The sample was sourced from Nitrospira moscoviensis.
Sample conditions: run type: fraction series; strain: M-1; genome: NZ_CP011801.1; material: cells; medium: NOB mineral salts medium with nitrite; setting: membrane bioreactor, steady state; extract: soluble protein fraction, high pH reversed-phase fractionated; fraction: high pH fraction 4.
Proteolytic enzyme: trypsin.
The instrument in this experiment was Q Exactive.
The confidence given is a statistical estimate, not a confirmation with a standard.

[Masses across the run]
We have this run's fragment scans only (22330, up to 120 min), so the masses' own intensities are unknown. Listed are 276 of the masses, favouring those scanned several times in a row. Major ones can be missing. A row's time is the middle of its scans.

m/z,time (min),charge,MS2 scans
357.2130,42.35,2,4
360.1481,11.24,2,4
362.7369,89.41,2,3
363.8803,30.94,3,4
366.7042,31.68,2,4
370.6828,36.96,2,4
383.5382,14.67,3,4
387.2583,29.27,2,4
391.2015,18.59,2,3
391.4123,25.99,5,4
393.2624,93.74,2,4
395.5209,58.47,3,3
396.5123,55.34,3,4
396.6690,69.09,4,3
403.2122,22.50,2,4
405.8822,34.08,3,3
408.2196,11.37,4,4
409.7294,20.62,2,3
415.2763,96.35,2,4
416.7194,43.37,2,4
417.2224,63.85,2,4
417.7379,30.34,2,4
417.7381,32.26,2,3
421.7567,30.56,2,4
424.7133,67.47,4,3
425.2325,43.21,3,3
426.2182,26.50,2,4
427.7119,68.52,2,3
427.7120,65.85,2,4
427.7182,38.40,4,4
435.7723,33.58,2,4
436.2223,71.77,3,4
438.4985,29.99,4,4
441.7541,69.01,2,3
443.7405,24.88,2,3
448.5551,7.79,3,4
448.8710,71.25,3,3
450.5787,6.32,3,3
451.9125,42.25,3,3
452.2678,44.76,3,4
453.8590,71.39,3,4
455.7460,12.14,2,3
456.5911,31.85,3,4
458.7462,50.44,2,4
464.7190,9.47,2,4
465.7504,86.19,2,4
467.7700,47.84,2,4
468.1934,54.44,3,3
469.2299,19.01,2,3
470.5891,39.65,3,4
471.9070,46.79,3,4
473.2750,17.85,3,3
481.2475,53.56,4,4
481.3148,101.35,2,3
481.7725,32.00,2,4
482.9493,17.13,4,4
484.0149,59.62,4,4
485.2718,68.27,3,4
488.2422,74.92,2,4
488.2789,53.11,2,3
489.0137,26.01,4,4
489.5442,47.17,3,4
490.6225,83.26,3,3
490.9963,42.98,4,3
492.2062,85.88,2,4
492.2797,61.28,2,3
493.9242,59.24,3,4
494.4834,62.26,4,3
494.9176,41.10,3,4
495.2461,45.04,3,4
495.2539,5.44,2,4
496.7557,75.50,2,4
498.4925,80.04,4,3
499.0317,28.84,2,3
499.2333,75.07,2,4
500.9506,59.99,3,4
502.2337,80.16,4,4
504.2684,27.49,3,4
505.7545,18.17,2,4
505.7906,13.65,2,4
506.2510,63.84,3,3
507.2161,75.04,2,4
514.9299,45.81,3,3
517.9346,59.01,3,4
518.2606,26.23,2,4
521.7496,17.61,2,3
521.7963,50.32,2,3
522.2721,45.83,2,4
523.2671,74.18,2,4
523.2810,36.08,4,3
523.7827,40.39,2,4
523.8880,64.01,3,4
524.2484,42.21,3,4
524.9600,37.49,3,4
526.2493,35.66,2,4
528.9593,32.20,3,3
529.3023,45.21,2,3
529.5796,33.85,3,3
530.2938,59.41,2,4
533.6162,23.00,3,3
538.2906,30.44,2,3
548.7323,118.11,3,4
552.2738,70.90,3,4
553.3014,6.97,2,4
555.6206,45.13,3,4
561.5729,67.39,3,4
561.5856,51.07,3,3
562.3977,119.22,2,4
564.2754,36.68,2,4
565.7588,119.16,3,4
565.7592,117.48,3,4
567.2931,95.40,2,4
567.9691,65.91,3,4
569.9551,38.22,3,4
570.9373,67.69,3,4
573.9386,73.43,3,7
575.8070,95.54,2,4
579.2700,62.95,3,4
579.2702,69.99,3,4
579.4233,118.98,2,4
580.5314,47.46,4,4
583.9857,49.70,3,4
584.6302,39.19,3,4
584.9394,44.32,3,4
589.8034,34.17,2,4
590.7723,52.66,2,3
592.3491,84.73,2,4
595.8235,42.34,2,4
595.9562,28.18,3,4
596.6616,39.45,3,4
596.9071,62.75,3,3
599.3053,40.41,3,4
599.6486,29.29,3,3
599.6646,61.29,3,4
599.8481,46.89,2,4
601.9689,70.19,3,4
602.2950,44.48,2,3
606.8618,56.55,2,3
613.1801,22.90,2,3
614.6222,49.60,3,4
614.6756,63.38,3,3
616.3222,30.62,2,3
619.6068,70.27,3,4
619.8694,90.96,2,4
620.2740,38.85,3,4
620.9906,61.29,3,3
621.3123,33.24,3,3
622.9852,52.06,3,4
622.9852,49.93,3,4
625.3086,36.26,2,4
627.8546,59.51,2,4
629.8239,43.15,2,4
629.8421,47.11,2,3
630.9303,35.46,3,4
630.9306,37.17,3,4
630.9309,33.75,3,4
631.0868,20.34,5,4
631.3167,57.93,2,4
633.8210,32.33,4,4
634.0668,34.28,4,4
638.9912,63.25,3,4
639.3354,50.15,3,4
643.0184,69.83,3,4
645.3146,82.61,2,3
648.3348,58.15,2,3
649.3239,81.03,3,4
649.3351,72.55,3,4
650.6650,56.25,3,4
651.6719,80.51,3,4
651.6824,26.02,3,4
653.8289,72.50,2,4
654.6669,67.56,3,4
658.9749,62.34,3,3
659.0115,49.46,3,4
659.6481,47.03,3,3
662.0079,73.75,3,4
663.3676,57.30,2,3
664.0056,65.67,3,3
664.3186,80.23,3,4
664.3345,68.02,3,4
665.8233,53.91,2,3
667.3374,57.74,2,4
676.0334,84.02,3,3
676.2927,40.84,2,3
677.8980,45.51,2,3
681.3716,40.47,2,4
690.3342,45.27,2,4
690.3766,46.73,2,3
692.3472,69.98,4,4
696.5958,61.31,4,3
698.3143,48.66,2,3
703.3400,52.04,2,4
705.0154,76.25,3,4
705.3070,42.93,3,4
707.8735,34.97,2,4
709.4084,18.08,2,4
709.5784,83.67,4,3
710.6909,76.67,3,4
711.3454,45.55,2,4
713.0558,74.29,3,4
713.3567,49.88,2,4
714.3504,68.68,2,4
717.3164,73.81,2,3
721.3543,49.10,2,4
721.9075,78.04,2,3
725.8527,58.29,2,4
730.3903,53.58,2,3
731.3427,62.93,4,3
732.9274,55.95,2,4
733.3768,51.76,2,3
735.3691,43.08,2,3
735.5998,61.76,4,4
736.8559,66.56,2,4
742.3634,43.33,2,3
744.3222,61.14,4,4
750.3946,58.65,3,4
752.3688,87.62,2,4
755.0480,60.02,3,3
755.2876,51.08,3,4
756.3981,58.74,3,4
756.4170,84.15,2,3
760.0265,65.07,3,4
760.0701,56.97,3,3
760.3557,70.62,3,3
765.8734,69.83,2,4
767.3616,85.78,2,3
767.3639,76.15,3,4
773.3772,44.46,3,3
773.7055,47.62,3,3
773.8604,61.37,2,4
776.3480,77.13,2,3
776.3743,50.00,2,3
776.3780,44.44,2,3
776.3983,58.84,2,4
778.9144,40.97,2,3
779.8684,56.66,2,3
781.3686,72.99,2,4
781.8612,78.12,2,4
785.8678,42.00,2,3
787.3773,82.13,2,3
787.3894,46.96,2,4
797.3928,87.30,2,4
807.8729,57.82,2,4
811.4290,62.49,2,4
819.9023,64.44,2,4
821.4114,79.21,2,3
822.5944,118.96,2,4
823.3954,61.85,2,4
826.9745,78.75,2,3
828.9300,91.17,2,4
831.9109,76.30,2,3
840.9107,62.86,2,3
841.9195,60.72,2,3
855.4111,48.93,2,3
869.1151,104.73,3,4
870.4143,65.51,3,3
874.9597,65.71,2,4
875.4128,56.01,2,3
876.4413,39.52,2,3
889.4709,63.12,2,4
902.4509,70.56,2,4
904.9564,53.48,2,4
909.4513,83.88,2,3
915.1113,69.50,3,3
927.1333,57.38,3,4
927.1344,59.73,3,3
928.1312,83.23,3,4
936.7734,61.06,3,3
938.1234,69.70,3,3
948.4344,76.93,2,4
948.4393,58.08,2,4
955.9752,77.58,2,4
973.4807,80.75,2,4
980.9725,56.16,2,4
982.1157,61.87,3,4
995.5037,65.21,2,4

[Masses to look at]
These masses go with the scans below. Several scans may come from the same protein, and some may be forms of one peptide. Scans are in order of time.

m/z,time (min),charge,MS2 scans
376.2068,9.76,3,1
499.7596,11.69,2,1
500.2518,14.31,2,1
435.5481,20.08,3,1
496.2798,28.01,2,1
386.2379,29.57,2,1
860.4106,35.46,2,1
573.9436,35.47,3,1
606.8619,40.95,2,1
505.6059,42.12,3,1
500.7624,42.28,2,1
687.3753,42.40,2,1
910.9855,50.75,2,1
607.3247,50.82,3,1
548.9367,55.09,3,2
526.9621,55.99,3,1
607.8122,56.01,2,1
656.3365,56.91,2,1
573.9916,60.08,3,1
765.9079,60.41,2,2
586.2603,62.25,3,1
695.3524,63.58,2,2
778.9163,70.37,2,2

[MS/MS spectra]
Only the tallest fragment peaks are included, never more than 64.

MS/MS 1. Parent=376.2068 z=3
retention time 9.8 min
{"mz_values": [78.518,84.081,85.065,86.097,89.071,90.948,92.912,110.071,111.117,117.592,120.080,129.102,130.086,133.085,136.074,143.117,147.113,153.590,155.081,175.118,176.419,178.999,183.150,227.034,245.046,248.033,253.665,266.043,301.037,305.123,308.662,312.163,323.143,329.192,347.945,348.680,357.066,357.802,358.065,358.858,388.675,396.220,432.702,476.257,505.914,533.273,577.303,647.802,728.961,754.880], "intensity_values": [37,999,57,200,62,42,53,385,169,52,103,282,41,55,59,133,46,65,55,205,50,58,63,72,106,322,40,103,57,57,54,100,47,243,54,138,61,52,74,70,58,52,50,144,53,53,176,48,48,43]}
Peak annotations: 84.081 imm. K-NH3 | 110.071 imm. H | 329.192 y3 | 175.118 y1 | 577.303 y5 | 476.257 y4 | 348.680 y6-H2O²⁺ | 120.080 imm. F | 312.163 y3-NH3 | 533.273 b5-NH3 | 396.220 b4-NH3
What it could be: {"KVANHTFPGR": 0.90}
From: Cytochrome c-552/4 domain-containing protein (NITMOv2_3614, A0A0K2GGD7)

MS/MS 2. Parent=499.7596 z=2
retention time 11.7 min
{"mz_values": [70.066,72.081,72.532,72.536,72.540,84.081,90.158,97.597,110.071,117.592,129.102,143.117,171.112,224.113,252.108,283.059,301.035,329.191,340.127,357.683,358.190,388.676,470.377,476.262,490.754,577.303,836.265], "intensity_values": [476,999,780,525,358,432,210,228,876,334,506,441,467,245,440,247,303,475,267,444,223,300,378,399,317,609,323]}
Relative to scan 1, this peptide measures about 128.09 Da lighter. The peaks in common include scan 1's y3, y4 and y5.
Peak annotations: 72.081 imm. V | 110.071 imm. H | 577.303 y5 | 70.066 imm. P | 329.191 y3 | 171.112 b2 | 357.683 y6²⁺ | 143.117 a2 | 252.108 int. NH | 476.262 y4 | 490.754 p-H2O²⁺ | 224.113 int. NH-CO
What it could be: {"VANHTFPGR": 0.99}
From: Cytochrome c-552/4 domain-containing protein (NITMOv2_3614, A0A0K2GGD7)

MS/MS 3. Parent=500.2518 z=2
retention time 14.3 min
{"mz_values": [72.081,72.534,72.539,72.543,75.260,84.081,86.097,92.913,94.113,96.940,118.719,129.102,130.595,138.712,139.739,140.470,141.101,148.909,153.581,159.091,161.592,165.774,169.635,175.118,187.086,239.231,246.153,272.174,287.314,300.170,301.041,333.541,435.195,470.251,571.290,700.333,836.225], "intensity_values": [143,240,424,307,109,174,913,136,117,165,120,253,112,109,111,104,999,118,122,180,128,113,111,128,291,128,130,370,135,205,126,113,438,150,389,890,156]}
Peak annotations: 86.097 imm. L/I | 700.333 y6 | 435.195 y7-NH3²⁺ | 571.290 y5 | 272.174 a2 | 300.170 b2 | 159.091 imm. W | 470.251 y4 | 246.153 y2 | 175.118 y1
What it could be: {"LWETSHAR": 0.99}
From: Putative P-loop guanosine triphosphatase, CobW-like (NITMOv2_3444, A0A0K2GFW2)

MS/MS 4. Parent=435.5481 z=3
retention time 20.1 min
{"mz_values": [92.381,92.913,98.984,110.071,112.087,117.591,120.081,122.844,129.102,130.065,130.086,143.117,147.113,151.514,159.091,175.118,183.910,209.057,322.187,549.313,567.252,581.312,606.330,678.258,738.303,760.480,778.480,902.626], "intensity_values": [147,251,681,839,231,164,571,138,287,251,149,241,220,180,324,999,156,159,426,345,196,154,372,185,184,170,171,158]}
Peak annotations: none
What it could be: unidentified

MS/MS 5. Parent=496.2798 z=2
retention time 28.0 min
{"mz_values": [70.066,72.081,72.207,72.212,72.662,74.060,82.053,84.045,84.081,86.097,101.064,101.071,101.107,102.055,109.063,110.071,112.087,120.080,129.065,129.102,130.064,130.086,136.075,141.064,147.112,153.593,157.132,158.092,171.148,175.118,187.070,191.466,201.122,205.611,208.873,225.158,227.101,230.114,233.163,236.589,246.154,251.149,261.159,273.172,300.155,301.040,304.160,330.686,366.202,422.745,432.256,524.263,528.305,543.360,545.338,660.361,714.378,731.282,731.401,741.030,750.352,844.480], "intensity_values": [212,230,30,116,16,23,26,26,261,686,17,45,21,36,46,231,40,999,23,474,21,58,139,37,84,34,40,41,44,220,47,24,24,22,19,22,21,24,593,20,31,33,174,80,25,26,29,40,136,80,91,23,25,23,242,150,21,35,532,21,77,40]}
Peak annotations: 120.080 imm. F | 86.097 imm. L/I | 233.163 a2 | 731.401 y6 | 84.081 imm. K-NH3 | 545.338 y4 | 175.118 y1 | 261.159 b2 | 660.361 y5 | 366.202 y6²⁺ | 432.256 y3 | 273.172 y4²⁺ | 422.745 y7²⁺ | 187.070 int. AD | 158.092 y1-NH3 | 112.087 imm. R-NH3 | 330.686 y5²⁺ | 844.480 y7 | 102.055 imm. E | 304.160 y2 | 84.045 imm. E-H2O | 300.155 int. LAD | 101.107 imm. K | 714.378 y6-NH3
What it could be: {"FLADIKER": 0.99}
From: Chaperone protein DnaK (dnaK, A0A0K2GIK4)

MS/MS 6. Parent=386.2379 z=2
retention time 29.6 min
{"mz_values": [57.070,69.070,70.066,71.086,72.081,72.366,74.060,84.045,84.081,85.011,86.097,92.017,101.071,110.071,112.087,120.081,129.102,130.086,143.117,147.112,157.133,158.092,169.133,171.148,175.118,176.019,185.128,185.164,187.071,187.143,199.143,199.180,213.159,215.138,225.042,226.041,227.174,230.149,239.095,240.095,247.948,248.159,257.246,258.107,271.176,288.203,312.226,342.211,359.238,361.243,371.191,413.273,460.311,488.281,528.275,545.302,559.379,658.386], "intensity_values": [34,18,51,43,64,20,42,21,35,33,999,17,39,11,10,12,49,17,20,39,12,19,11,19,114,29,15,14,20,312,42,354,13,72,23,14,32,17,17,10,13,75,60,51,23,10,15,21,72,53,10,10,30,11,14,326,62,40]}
Peak annotations: 86.097 imm. L/I | 199.180 a2 | 545.302 y5 | 175.118 y1 | 359.238 y3 | 258.107 int. GEA | 658.386 y6 | 227.174 b2 | 271.176 y2-NH3 | 84.045 imm. E-H2O | 342.211 y3-NH3 | 187.071 int. GE | 158.092 y1-NH3 | 185.128 int. AI | 528.275 y5-NH3 | 157.133 int. AI-CO | 488.281 y4 | 288.203 y2 | 371.191 int. LGEA | 240.095 int. GEA-H2O | 112.087 imm. R-NH3
What it could be: {"LLGEAIR": 0.60, "LIGEALR": 0.40}
From: Ribose-phosphate pyrophosphokinase (prsA, A0A0K2G8Y7)

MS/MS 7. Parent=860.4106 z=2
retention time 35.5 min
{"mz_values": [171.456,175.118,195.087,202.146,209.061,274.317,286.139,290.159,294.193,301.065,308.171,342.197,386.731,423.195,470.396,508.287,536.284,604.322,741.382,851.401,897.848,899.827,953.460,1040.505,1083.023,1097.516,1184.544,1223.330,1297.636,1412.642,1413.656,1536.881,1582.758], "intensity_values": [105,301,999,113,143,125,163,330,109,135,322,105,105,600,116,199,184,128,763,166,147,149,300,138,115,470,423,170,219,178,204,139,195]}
Peak annotations: 195.087 b2 | 741.382 y6 | 423.195 b4 | 1097.516 y10 | 1184.544 y11 | 290.159 b3-H2O | 308.171 b3 | 175.118 y1 | 953.460 y8 | 1297.636 y12 | 1413.656 y13+i | 508.287 a5 | 1582.758 y15 | 536.284 b5 | 1412.642 y13 | 851.401 p-H2O²⁺ | 286.139 int. GID | 1040.505 y9 | 604.322 y5
What it could be: {"HGIDLSGSPDHMQAVR": 0.99}
From: Chaperone protein DnaK (dnaK, A0A0K2GIK4)

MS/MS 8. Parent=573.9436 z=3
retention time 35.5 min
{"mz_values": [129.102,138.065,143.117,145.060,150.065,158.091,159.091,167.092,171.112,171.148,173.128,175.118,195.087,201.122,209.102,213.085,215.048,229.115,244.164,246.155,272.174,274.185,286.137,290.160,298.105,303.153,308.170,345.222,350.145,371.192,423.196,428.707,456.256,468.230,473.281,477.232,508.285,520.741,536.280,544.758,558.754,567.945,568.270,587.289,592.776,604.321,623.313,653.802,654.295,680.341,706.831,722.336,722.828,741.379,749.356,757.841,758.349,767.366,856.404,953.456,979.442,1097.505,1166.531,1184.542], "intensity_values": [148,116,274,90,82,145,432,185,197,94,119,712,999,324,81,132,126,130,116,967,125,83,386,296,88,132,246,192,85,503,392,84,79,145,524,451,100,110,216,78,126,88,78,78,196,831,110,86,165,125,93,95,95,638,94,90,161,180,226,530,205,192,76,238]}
Same neutral mass as scan 7, in a different charge state and at about the same time. The peaks in common include scan 7's b4, b5, y1, y5, y6, y8, y10 and y11.
Peak annotations: 195.087 b2 | 604.321 y5 | 175.118 y1 | 741.379 y6 | 953.456 y8 | 473.281 y4 | 371.192 y6²⁺ | 477.232 y8²⁺ | 423.196 b4 | 286.137 int. GID | 201.122 int. LS | 290.160 b3-H2O | 143.117 int. GI-CO | 308.170 b3 | 1184.542 y11 | 856.404 y7 | 536.280 b5 | 979.442 b10 | 171.112 int. GI | 592.776 y11²⁺ | 345.222 y3 | 1097.505 y10 | 167.092 a2 | 767.366 b8 | 158.091 y1-NH3 | 468.230 y8-H2O²⁺ | 303.153 b6-H2O²⁺ | 213.085 int. PD | 229.115 int. ID | 558.754 b11²⁺ | 173.128 int. LS-CO | 623.313 b6 | 508.285 a5 | 749.356 b8-H2O | 706.831 y13²⁺ | 145.060 int. SG | 567.945 p-H2O³⁺ | 350.145 int. PDH | 428.707 y7²⁺ | 274.185 y2 | 456.256 y4-NH3 | 568.270 p-NH3³⁺ | 587.289 y5-NH3 | 1166.531 y11-H2O
What it could be: {"HGIDLSGSPDHMQAVR": 0.99}
From: Chaperone protein DnaK (dnaK, A0A0K2GIK4)

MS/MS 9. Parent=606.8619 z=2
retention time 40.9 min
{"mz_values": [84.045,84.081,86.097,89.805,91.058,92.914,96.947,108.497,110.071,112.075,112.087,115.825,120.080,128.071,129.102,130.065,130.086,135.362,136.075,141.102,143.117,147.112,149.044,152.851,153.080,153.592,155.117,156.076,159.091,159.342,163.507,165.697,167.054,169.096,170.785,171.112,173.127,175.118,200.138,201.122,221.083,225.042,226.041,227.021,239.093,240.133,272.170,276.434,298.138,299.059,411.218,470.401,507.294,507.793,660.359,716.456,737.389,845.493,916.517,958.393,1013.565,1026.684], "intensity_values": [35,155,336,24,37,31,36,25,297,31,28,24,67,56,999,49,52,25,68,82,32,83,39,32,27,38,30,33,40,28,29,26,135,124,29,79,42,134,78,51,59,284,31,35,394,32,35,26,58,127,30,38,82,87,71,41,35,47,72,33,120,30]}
Peak annotations: 129.102 y1-H2O | 86.097 imm. L/I | 84.081 imm. K-NH3 | 507.793 y9²⁺+i | 147.112 y1 | 507.294 y9²⁺ | 200.138 b2 | 130.086 y1-NH3 | 845.493 y7 | 716.456 y6 | 84.045 imm. E-H2O | 240.133 b5-H2O²⁺
What it could be: {"AKPAELETLIK": 0.99}
From: Endonuclease III (nth, A0A0K2GC23)

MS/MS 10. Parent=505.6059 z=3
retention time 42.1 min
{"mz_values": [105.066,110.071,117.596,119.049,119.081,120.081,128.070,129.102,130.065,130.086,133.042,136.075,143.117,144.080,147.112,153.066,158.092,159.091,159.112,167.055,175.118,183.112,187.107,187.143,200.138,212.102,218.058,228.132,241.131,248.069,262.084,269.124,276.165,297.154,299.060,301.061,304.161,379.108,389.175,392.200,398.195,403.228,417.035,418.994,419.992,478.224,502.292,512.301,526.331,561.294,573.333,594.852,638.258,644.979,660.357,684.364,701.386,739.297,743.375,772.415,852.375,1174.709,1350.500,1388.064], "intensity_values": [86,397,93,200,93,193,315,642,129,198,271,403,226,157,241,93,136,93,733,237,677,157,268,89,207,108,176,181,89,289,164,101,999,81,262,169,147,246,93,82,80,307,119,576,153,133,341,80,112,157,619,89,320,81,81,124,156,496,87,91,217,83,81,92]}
Peak annotations: 175.118 y1 | 573.333 y5 | 502.292 y4 | 403.228 y3 | 133.042 imm. C(cam) | 200.138 b2 | 183.112 b2-NH3 | 701.386 y6 | 304.161 y2 | 158.092 y1-NH3 | 684.364 y6-NH3 | 526.331 b5 | 743.375 b7 | 297.154 b3-NH3
What it could be: {"AKNLVGC(cam)AQAVVER": 0.99}
From: Endonuclease III (nth, A0A0K2GC23)

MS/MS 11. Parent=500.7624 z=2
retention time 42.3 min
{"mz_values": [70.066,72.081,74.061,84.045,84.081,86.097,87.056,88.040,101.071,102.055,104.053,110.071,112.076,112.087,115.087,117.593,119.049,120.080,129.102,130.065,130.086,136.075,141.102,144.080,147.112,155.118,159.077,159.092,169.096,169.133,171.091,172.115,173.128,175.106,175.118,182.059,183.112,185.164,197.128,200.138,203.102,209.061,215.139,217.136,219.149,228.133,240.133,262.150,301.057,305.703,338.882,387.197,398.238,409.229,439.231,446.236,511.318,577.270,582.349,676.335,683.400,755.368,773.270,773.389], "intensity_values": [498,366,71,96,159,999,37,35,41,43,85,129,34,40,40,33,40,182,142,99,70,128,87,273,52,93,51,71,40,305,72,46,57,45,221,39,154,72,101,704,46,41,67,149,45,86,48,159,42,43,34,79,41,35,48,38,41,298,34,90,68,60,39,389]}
Peak annotations: 86.097 imm. L/I | 200.138 a2 | 70.066 imm. P | 773.389 y6 | 72.081 imm. V | 169.133 int. PV-CO | 577.270 y4 | 175.118 y1 | 262.150 y2 | 197.128 int. PV | 84.045 imm. E-H2O | 676.335 y5 | 228.133 b2 | 387.197 y6²⁺ | 159.092 imm. W | 102.055 imm. E | 112.087 imm. R-NH3 | 87.056 a1
What it could be: {"NLPVWESR": 0.99}
From: Putative 2-hydroxy-6-ketonona-2,4-dienedioate hydrolase (NITMOv2_1094, A0A0K2G9B0)

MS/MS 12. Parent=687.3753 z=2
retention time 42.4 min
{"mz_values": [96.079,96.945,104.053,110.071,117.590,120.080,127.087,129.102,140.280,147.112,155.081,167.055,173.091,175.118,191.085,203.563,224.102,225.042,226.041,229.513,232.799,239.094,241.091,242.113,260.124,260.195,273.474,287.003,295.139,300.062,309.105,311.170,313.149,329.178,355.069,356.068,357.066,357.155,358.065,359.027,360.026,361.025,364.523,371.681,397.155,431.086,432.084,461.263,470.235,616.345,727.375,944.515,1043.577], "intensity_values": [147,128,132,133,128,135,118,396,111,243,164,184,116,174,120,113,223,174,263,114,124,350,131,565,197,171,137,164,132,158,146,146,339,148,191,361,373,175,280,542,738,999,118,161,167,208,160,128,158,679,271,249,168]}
Peak annotations: 616.345 y6 | 242.113 b3-H2O | 129.102 y1-H2O | 313.149 b4-H2O | 727.375 y7-NH3 | 944.515 y9 | 147.112 y1 | 260.124 b3 | 357.155 int. PGMA | 260.195 y2 | 1043.577 y10 | 155.081 b2-H2O | 329.178 int. TVQ | 311.170 int. TVQ-H2O | 104.053 imm. M | 173.091 b2
What it could be: {"ATSAVTVQPGMALK": 0.99}
From: PilZ domain-containing protein (NITMOv2_4824, A0A0K2GKP4)

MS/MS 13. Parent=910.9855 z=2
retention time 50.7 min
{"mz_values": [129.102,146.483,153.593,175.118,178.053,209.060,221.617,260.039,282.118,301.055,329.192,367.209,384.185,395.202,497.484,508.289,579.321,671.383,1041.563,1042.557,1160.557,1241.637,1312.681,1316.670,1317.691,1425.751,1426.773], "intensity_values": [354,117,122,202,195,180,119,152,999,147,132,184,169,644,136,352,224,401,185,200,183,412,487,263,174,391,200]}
Peak annotations: 282.118 b3 | 395.202 b4 | 1312.681 y12 | 1241.637 y11 | 671.383 y6 | 1425.751 y13 | 508.289 b5 | 579.321 b6 | 175.118 y1 | 1042.557 y9+i | 1041.563 y9 | 367.209 a4
What it could be: {"SGHLLAAEQLEPIQSAR as its M+1 isotope": 0.90}
From: YCII-related domain-containing protein (NITMOv2_0940, A0A0K2G928)

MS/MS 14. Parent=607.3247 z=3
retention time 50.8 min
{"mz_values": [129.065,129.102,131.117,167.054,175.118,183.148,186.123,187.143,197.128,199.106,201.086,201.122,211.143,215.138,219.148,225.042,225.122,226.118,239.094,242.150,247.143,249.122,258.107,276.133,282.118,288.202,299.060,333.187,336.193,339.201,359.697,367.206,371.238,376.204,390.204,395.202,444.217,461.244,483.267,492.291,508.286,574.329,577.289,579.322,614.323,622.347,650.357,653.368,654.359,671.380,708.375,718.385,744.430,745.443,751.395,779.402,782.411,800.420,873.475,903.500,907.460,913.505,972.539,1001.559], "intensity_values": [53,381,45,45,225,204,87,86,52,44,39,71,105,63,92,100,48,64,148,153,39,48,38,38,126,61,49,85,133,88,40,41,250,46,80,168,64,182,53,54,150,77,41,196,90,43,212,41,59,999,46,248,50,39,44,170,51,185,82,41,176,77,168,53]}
Peak annotations: 671.380 y6 | 175.118 y1 | 650.357 b7 | 183.148 int. PI-CO | 579.322 b6 | 800.420 y7 | 461.244 y4 | 907.460 b9 | 779.402 b8 | 395.202 b4 | 242.150 int. QL | 508.286 b5 | 336.193 y6²⁺ | 282.118 b3 | 211.143 int. PI | 339.201 int. PIQ | 333.187 y3 | 390.204 b8²⁺ | 913.505 y8 | 574.329 y5 | 444.217 y4-NH3 | 654.359 y6-NH3 | 782.411 y7-H2O | 367.206 a4 | 577.289 y10-NH3²⁺ | 653.368 y6-H2O | 201.086 int. AE | 258.107 int. EQ
What it could be: {"SGHLLAAEQLEPIQSAR": 0.99}
From: YCII-related domain-containing protein (NITMOv2_0940, A0A0K2G928)

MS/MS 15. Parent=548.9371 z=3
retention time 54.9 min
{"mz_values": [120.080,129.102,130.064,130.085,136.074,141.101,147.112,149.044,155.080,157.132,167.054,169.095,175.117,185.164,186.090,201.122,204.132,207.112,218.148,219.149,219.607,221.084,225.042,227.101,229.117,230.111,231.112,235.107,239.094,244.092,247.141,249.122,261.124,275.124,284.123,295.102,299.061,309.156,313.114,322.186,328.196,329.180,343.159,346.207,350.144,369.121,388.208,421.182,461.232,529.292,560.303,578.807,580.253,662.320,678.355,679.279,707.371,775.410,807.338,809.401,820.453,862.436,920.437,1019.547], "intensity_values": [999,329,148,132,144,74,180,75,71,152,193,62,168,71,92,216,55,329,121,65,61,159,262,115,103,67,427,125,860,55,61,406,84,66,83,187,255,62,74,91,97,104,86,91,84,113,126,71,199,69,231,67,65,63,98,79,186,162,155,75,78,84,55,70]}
Peak annotations: 120.080 imm. F | 249.122 a2 | 129.102 y1-H2O | 560.303 y5 | 201.122 y2-NH3 | 461.232 y4 | 707.371 y6 | 147.112 y1 | 807.338 b7-H2O | 130.085 y1-NH3 | 218.148 y2 | 329.180 y3-NH3 | 328.196 y3-H2O | 346.207 y3 | 343.159 int. VDQ | 350.144 int. PDH | 679.279 b6-H2O | 820.453 y7 | 421.182 int. PDHA | 1019.547 y9 | 578.807 y10²⁺ | 662.320 int. PDHAQL
What it could be: {"EFPDHAQLFVDQAK": 0.99}
From: Cytochrome c-552/4 domain-containing protein (NITMOv2_3614, A0A0K2GGD7)

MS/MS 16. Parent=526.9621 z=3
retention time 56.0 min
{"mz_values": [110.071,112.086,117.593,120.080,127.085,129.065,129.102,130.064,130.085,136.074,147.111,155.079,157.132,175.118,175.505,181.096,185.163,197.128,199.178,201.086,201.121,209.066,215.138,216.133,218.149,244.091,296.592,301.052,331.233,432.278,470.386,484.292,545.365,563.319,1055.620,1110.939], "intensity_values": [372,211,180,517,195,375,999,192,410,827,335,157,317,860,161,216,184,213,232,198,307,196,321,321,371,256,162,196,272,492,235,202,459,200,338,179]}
Peak annotations: 129.102 y1-H2O | 136.074 imm. Y | 432.278 y4 | 545.365 y5 | 130.085 y1-NH3 | 218.149 y2 | 147.111 y1 | 216.133 b2 | 201.121 y2-NH3 | 331.233 y3 | 181.096 b3-H2O²⁺ | 563.319 b5
What it could be: {"SKYLAEQDVLTLAK": 0.99}
From: Putative dihydroflavonol-4-reductase (dfrA, A0A0K2G7R6)

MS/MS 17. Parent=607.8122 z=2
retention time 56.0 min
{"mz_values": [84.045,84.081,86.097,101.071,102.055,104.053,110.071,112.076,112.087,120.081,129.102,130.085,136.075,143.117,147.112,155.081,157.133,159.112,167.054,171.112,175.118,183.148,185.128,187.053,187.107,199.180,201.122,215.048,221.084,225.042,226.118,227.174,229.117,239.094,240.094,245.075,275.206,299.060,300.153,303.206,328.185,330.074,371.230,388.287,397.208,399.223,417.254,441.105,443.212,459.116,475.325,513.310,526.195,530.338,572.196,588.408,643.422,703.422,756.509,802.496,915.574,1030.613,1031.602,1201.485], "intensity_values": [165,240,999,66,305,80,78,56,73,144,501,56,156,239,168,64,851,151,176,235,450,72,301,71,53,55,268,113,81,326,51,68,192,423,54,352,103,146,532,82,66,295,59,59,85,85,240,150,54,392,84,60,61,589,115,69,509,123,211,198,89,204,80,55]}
Peak annotations: 86.097 imm. L/I | 530.338 y4 | 643.422 y5 | 175.118 y1 | 459.116 b4 | 102.055 imm. E | 330.074 b3 | 84.081 imm. K-NH3 | 417.254 y3 | 756.509 y6 | 84.045 imm. E-H2O | 441.105 b4-H2O | 572.196 b5 | 215.048 b2 | 112.087 imm. R-NH3 | 187.053 a2 | 513.310 y4-NH3
What it could be: {"C(pyrocam)ADELILNKR": 0.75, "something else": 0.25}
From: Putative P-loop guanosine triphosphatase, CobW-like (NITMOv2_3444, A0A0K2GFW2), if the peptide is right

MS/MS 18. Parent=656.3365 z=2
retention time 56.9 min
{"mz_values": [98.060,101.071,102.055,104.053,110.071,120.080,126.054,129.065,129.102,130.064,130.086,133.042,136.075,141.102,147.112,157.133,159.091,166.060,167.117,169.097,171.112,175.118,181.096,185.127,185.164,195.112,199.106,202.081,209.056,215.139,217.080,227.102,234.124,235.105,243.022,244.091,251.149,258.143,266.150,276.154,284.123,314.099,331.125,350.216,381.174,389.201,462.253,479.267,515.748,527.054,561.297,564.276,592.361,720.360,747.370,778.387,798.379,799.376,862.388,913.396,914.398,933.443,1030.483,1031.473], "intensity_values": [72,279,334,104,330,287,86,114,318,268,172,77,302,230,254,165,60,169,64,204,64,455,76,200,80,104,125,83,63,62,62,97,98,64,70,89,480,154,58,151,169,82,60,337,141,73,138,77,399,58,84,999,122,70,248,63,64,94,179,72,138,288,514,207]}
Peak annotations: 564.276 y10²⁺ | 1030.483 y9 | 175.118 y1 | 515.748 y9²⁺ | 933.443 y8 | 747.370 y6 | 185.127 b2 | 284.123 int. PAD | 157.133 a2 | 381.174 int. PPAD | 561.297 y5 | 167.117 b2-H2O | 159.091 imm. W | 266.150 int. APP
What it could be: {"IAPPADWTAVDR": 0.99}
From: uroporphyrinogen-III C-methyltransferase (hemD, A0A0K2GBE6)

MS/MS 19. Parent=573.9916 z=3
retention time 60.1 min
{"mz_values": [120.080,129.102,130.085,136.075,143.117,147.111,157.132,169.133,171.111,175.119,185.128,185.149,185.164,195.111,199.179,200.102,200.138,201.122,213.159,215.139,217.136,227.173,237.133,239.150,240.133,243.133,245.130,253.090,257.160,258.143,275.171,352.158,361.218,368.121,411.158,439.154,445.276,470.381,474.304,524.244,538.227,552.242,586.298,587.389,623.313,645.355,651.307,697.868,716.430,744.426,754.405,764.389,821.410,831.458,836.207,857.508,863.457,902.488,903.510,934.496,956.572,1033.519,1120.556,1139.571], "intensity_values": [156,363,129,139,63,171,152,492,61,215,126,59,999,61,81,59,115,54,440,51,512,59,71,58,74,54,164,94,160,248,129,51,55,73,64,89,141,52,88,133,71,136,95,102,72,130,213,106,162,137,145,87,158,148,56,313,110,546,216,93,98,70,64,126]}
Peak annotations: 185.164 a2 | 213.159 b2 | 129.102 y1-H2O | 857.508 y8 | 258.143 y2-NH3 | 147.111 y1 | 257.160 y2-H2O | 754.405 y14²⁺ | 445.276 y4 | 744.426 y7 | 645.355 y6 | 130.085 y1-NH3 | 275.171 y2 | 863.457 b8 | 697.868 y13²⁺ | 956.572 y9 | 439.154 int. ADDH | 764.389 b7 | 368.121 int. DDH | 352.158 int. DHV
What it could be: {"VLLADDHVLVAEGIQK": 0.99}
From: Response regulator, LuxR family (NITMOv2_2538, A0A0K2GDC7)
Looks chimeric with: LMADELLVSR [z=2] - 175.119 y1 | 245.130 b2 | 361.218 y3 | 474.304 y4 | 587.389 y5 | 716.430 y6 | 831.458 y7 | 902.488 y8

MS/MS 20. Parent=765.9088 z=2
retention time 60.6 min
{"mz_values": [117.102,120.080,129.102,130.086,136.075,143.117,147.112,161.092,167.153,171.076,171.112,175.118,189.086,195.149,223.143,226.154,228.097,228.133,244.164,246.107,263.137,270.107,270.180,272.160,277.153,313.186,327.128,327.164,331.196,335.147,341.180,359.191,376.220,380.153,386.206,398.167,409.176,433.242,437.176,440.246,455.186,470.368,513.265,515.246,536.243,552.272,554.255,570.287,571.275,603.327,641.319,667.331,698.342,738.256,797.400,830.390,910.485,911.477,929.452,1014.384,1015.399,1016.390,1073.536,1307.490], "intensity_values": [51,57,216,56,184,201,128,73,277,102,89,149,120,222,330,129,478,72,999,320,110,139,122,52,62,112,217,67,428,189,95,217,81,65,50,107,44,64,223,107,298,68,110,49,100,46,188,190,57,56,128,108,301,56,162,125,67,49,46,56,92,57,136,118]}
Peak annotations: 244.164 y2 | 228.097 b3-H2O | 331.196 a4 | 246.107 b3 | 698.342 y8 | 327.128 int. GPGD | 359.191 b4 | 129.102 y1-H2O | 143.117 int. GI-CO | 570.287 y6 | 136.075 imm. Y | 270.107 int. PGD | 226.154 y2-H2O | 147.112 y1 | 641.319 y7 | 270.180 int. GIV | 189.086 b2 | 263.137 int. VY | 513.265 y5 | 440.246 b5-H2O | 171.076 b2-H2O | 341.180 b4-H2O | 171.112 int. GI | 376.220 int. IVY | 161.092 a2 | 228.133 int. VGA | 910.485 y10 | 433.242 int. GIVY | 277.153 int. YL | 130.086 y1-NH3 | 272.160 int. TGI | 552.272 y6-H2O
What it could be: {"STGIVYLVGAGPGDPK": 0.99}
From: uroporphyrinogen-III C-methyltransferase (hemD, A0A0K2GBE6)

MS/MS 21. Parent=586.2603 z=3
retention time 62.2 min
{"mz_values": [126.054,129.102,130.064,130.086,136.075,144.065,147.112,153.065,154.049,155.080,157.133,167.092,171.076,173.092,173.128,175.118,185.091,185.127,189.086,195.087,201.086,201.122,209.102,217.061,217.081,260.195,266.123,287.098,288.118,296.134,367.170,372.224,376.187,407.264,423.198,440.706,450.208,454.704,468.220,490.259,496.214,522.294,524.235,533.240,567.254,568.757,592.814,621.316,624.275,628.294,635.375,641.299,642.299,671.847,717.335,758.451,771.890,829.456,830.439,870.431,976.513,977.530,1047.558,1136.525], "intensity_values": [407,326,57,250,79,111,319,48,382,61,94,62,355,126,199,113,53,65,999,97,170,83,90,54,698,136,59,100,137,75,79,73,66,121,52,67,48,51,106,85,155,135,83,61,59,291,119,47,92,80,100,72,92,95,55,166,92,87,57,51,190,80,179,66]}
Peak annotations: none
What it could be: none found

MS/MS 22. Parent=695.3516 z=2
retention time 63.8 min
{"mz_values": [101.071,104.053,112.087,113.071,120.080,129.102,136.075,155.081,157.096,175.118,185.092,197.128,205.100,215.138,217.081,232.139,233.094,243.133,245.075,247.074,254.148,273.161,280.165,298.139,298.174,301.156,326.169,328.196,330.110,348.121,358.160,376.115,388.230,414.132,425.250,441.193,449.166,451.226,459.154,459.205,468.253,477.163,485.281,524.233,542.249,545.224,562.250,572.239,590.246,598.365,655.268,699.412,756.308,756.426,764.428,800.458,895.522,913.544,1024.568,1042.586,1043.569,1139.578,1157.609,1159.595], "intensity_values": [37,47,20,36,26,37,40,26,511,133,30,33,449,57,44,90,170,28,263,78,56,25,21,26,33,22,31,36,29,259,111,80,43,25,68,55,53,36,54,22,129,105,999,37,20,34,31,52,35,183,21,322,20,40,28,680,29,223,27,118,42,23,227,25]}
Peak annotations: 485.281 y5 | 800.458 y8 | 157.096 int. GV | 205.100 a2 | 699.412 y7 | 245.075 int. DE | 348.121 b3 | 1157.609 y11 | 913.544 y9 | 598.365 y6 | 233.094 b2 | 175.118 y1 | 468.253 y5-NH3 | 1042.586 y10 | 358.160 int. DEL | 477.163 b4 | 232.139 y2 | 376.115 int. MDE | 247.074 int. MD | 215.138 int. LT | 254.148 int. PGV | 459.154 b4-H2O | 449.166 a4 | 572.239 b5-H2O | 104.053 imm. M | 217.081 int. DE-CO | 388.230 y4 | 129.102 int. GV-CO | 590.246 b5 | 197.128 int. LT-H2O | 562.250 a5 | 330.110 b3-H2O | 243.133 int. EL | 1024.568 y10-H2O | 155.081 int. PG | 459.205 int. DELT | 112.087 imm. R-NH3
What it could be: {"TMDELTTIPGVGR": 0.99}
From: Endonuclease III (nth, A0A0K2GC23)

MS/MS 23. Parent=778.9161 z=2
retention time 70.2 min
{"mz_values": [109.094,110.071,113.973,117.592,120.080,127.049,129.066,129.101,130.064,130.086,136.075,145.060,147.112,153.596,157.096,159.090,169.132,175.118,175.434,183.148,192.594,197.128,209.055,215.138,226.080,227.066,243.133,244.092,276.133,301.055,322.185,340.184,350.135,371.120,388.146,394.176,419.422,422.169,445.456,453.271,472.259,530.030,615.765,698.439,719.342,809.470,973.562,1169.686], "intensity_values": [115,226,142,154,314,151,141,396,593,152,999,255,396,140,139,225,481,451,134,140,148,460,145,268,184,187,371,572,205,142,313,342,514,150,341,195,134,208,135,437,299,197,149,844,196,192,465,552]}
Peak annotations: 698.439 y6 | 1169.686 y10 | 973.562 y8 | 129.101 y1-H2O | 147.112 y1 | 340.184 int. PIE | 388.146 b4 | 120.080 imm. F | 145.060 b2 | 809.470 y7-NH3 | 130.086 y1-NH3 | 127.049 b2-H2O | 371.120 b4-NH3
What it could be: {"GSQDPVFQPIEIVK": 0.90}
From: Cytochrome c-552/4 domain-containing protein (NITMOv2_3614, A0A0K2GGD7)

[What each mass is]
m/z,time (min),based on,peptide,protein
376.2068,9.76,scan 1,KVANHTFPGR,Cytochrome c-552/4 domain-containing protein (A0A0K2GGD7)
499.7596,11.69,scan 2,VANHTFPGR,Cytochrome c-552/4 domain-containing protein (A0A0K2GGD7)
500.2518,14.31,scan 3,LWETSHAR,"Putative P-loop guanosine triphosphatase, CobW-like (A0A0K2GFW2)"
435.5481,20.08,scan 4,no label,-
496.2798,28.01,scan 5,FLADIKER,dnaK
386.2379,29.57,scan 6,LLGEAIR (I or L uncertain),prsA
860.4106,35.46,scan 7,HGIDLSGSPDHMQAVR,dnaK
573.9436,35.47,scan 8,HGIDLSGSPDHMQAVR,dnaK
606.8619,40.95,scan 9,AKPAELETLIK,nth
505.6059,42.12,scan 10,AKNLVGC(cam)AQAVVER,nth
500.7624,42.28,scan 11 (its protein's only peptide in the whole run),NLPVWESR,"Putative 2-hydroxy-6-ketonona-2,4-dienedioate hydrolase (A0A0K2G9B0) (rests on one peptide)"
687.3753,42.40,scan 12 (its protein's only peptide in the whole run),ATSAVTVQPGMALK,PilZ domain-containing protein (A0A0K2GKP4) (rests on one peptide)
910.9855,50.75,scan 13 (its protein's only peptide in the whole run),SGHLLAAEQLEPIQSAR as its M+1 isotope,YCII-related domain-containing protein (A0A0K2G928) (rests on one peptide)
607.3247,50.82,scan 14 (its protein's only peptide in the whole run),SGHLLAAEQLEPIQSAR,YCII-related domain-containing protein (A0A0K2G928) (rests on one peptide)
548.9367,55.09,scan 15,EFPDHAQLFVDQAK,Cytochrome c-552/4 domain-containing protein (A0A0K2GGD7)
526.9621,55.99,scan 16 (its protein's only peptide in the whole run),SKYLAEQDVLTLAK,dfrA (rests on one peptide)
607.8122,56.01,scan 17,C(pyrocam)ADELILNKR (uncertain),"Putative P-loop guanosine triphosphatase, CobW-like (A0A0K2GFW2), if the peptide is right"
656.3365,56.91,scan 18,IAPPADWTAVDR,hemD
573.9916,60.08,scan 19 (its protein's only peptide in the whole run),VLLADDHVLVAEGIQK,"Response regulator, LuxR family (A0A0K2GDC7) (rests on one peptide)"
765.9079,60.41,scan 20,STGIVYLVGAGPGDPK,hemD
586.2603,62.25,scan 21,no label,-
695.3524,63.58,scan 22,TMDELTTIPGVGR,nth
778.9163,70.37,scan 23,GSQDPVFQPIEIVK,Cytochrome c-552/4 domain-containing protein (A0A0K2GGD7)

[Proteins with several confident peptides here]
- Scans 1, 2, 15 and 23: 4 peptides of Cytochrome c-552/4 domain-containing protein (NITMOv2_3614, A0A0K2GGD7). These scans cover residues 126-139, 259-268 and 411-424 of its 432 residues.
- Scans 5, 7 and 8: 2 peptides of Chaperone protein DnaK (dnaK, A0A0K2GIK4). These scans cover residues 231-254 of its 606 residues.
- Scans 9, 10 and 22: 3 peptides of Endonuclease III (nth, A0A0K2GC23). These scans cover residues 77-87, 96-109 and 117-129 of its 221 residues.
- Scans 18 and 20: 2 peptides of uroporphyrinogen-III C-methyltransferase (hemD, A0A0K2GBE6). These scans cover residues 6-21 and 292-303 of its 521 residues.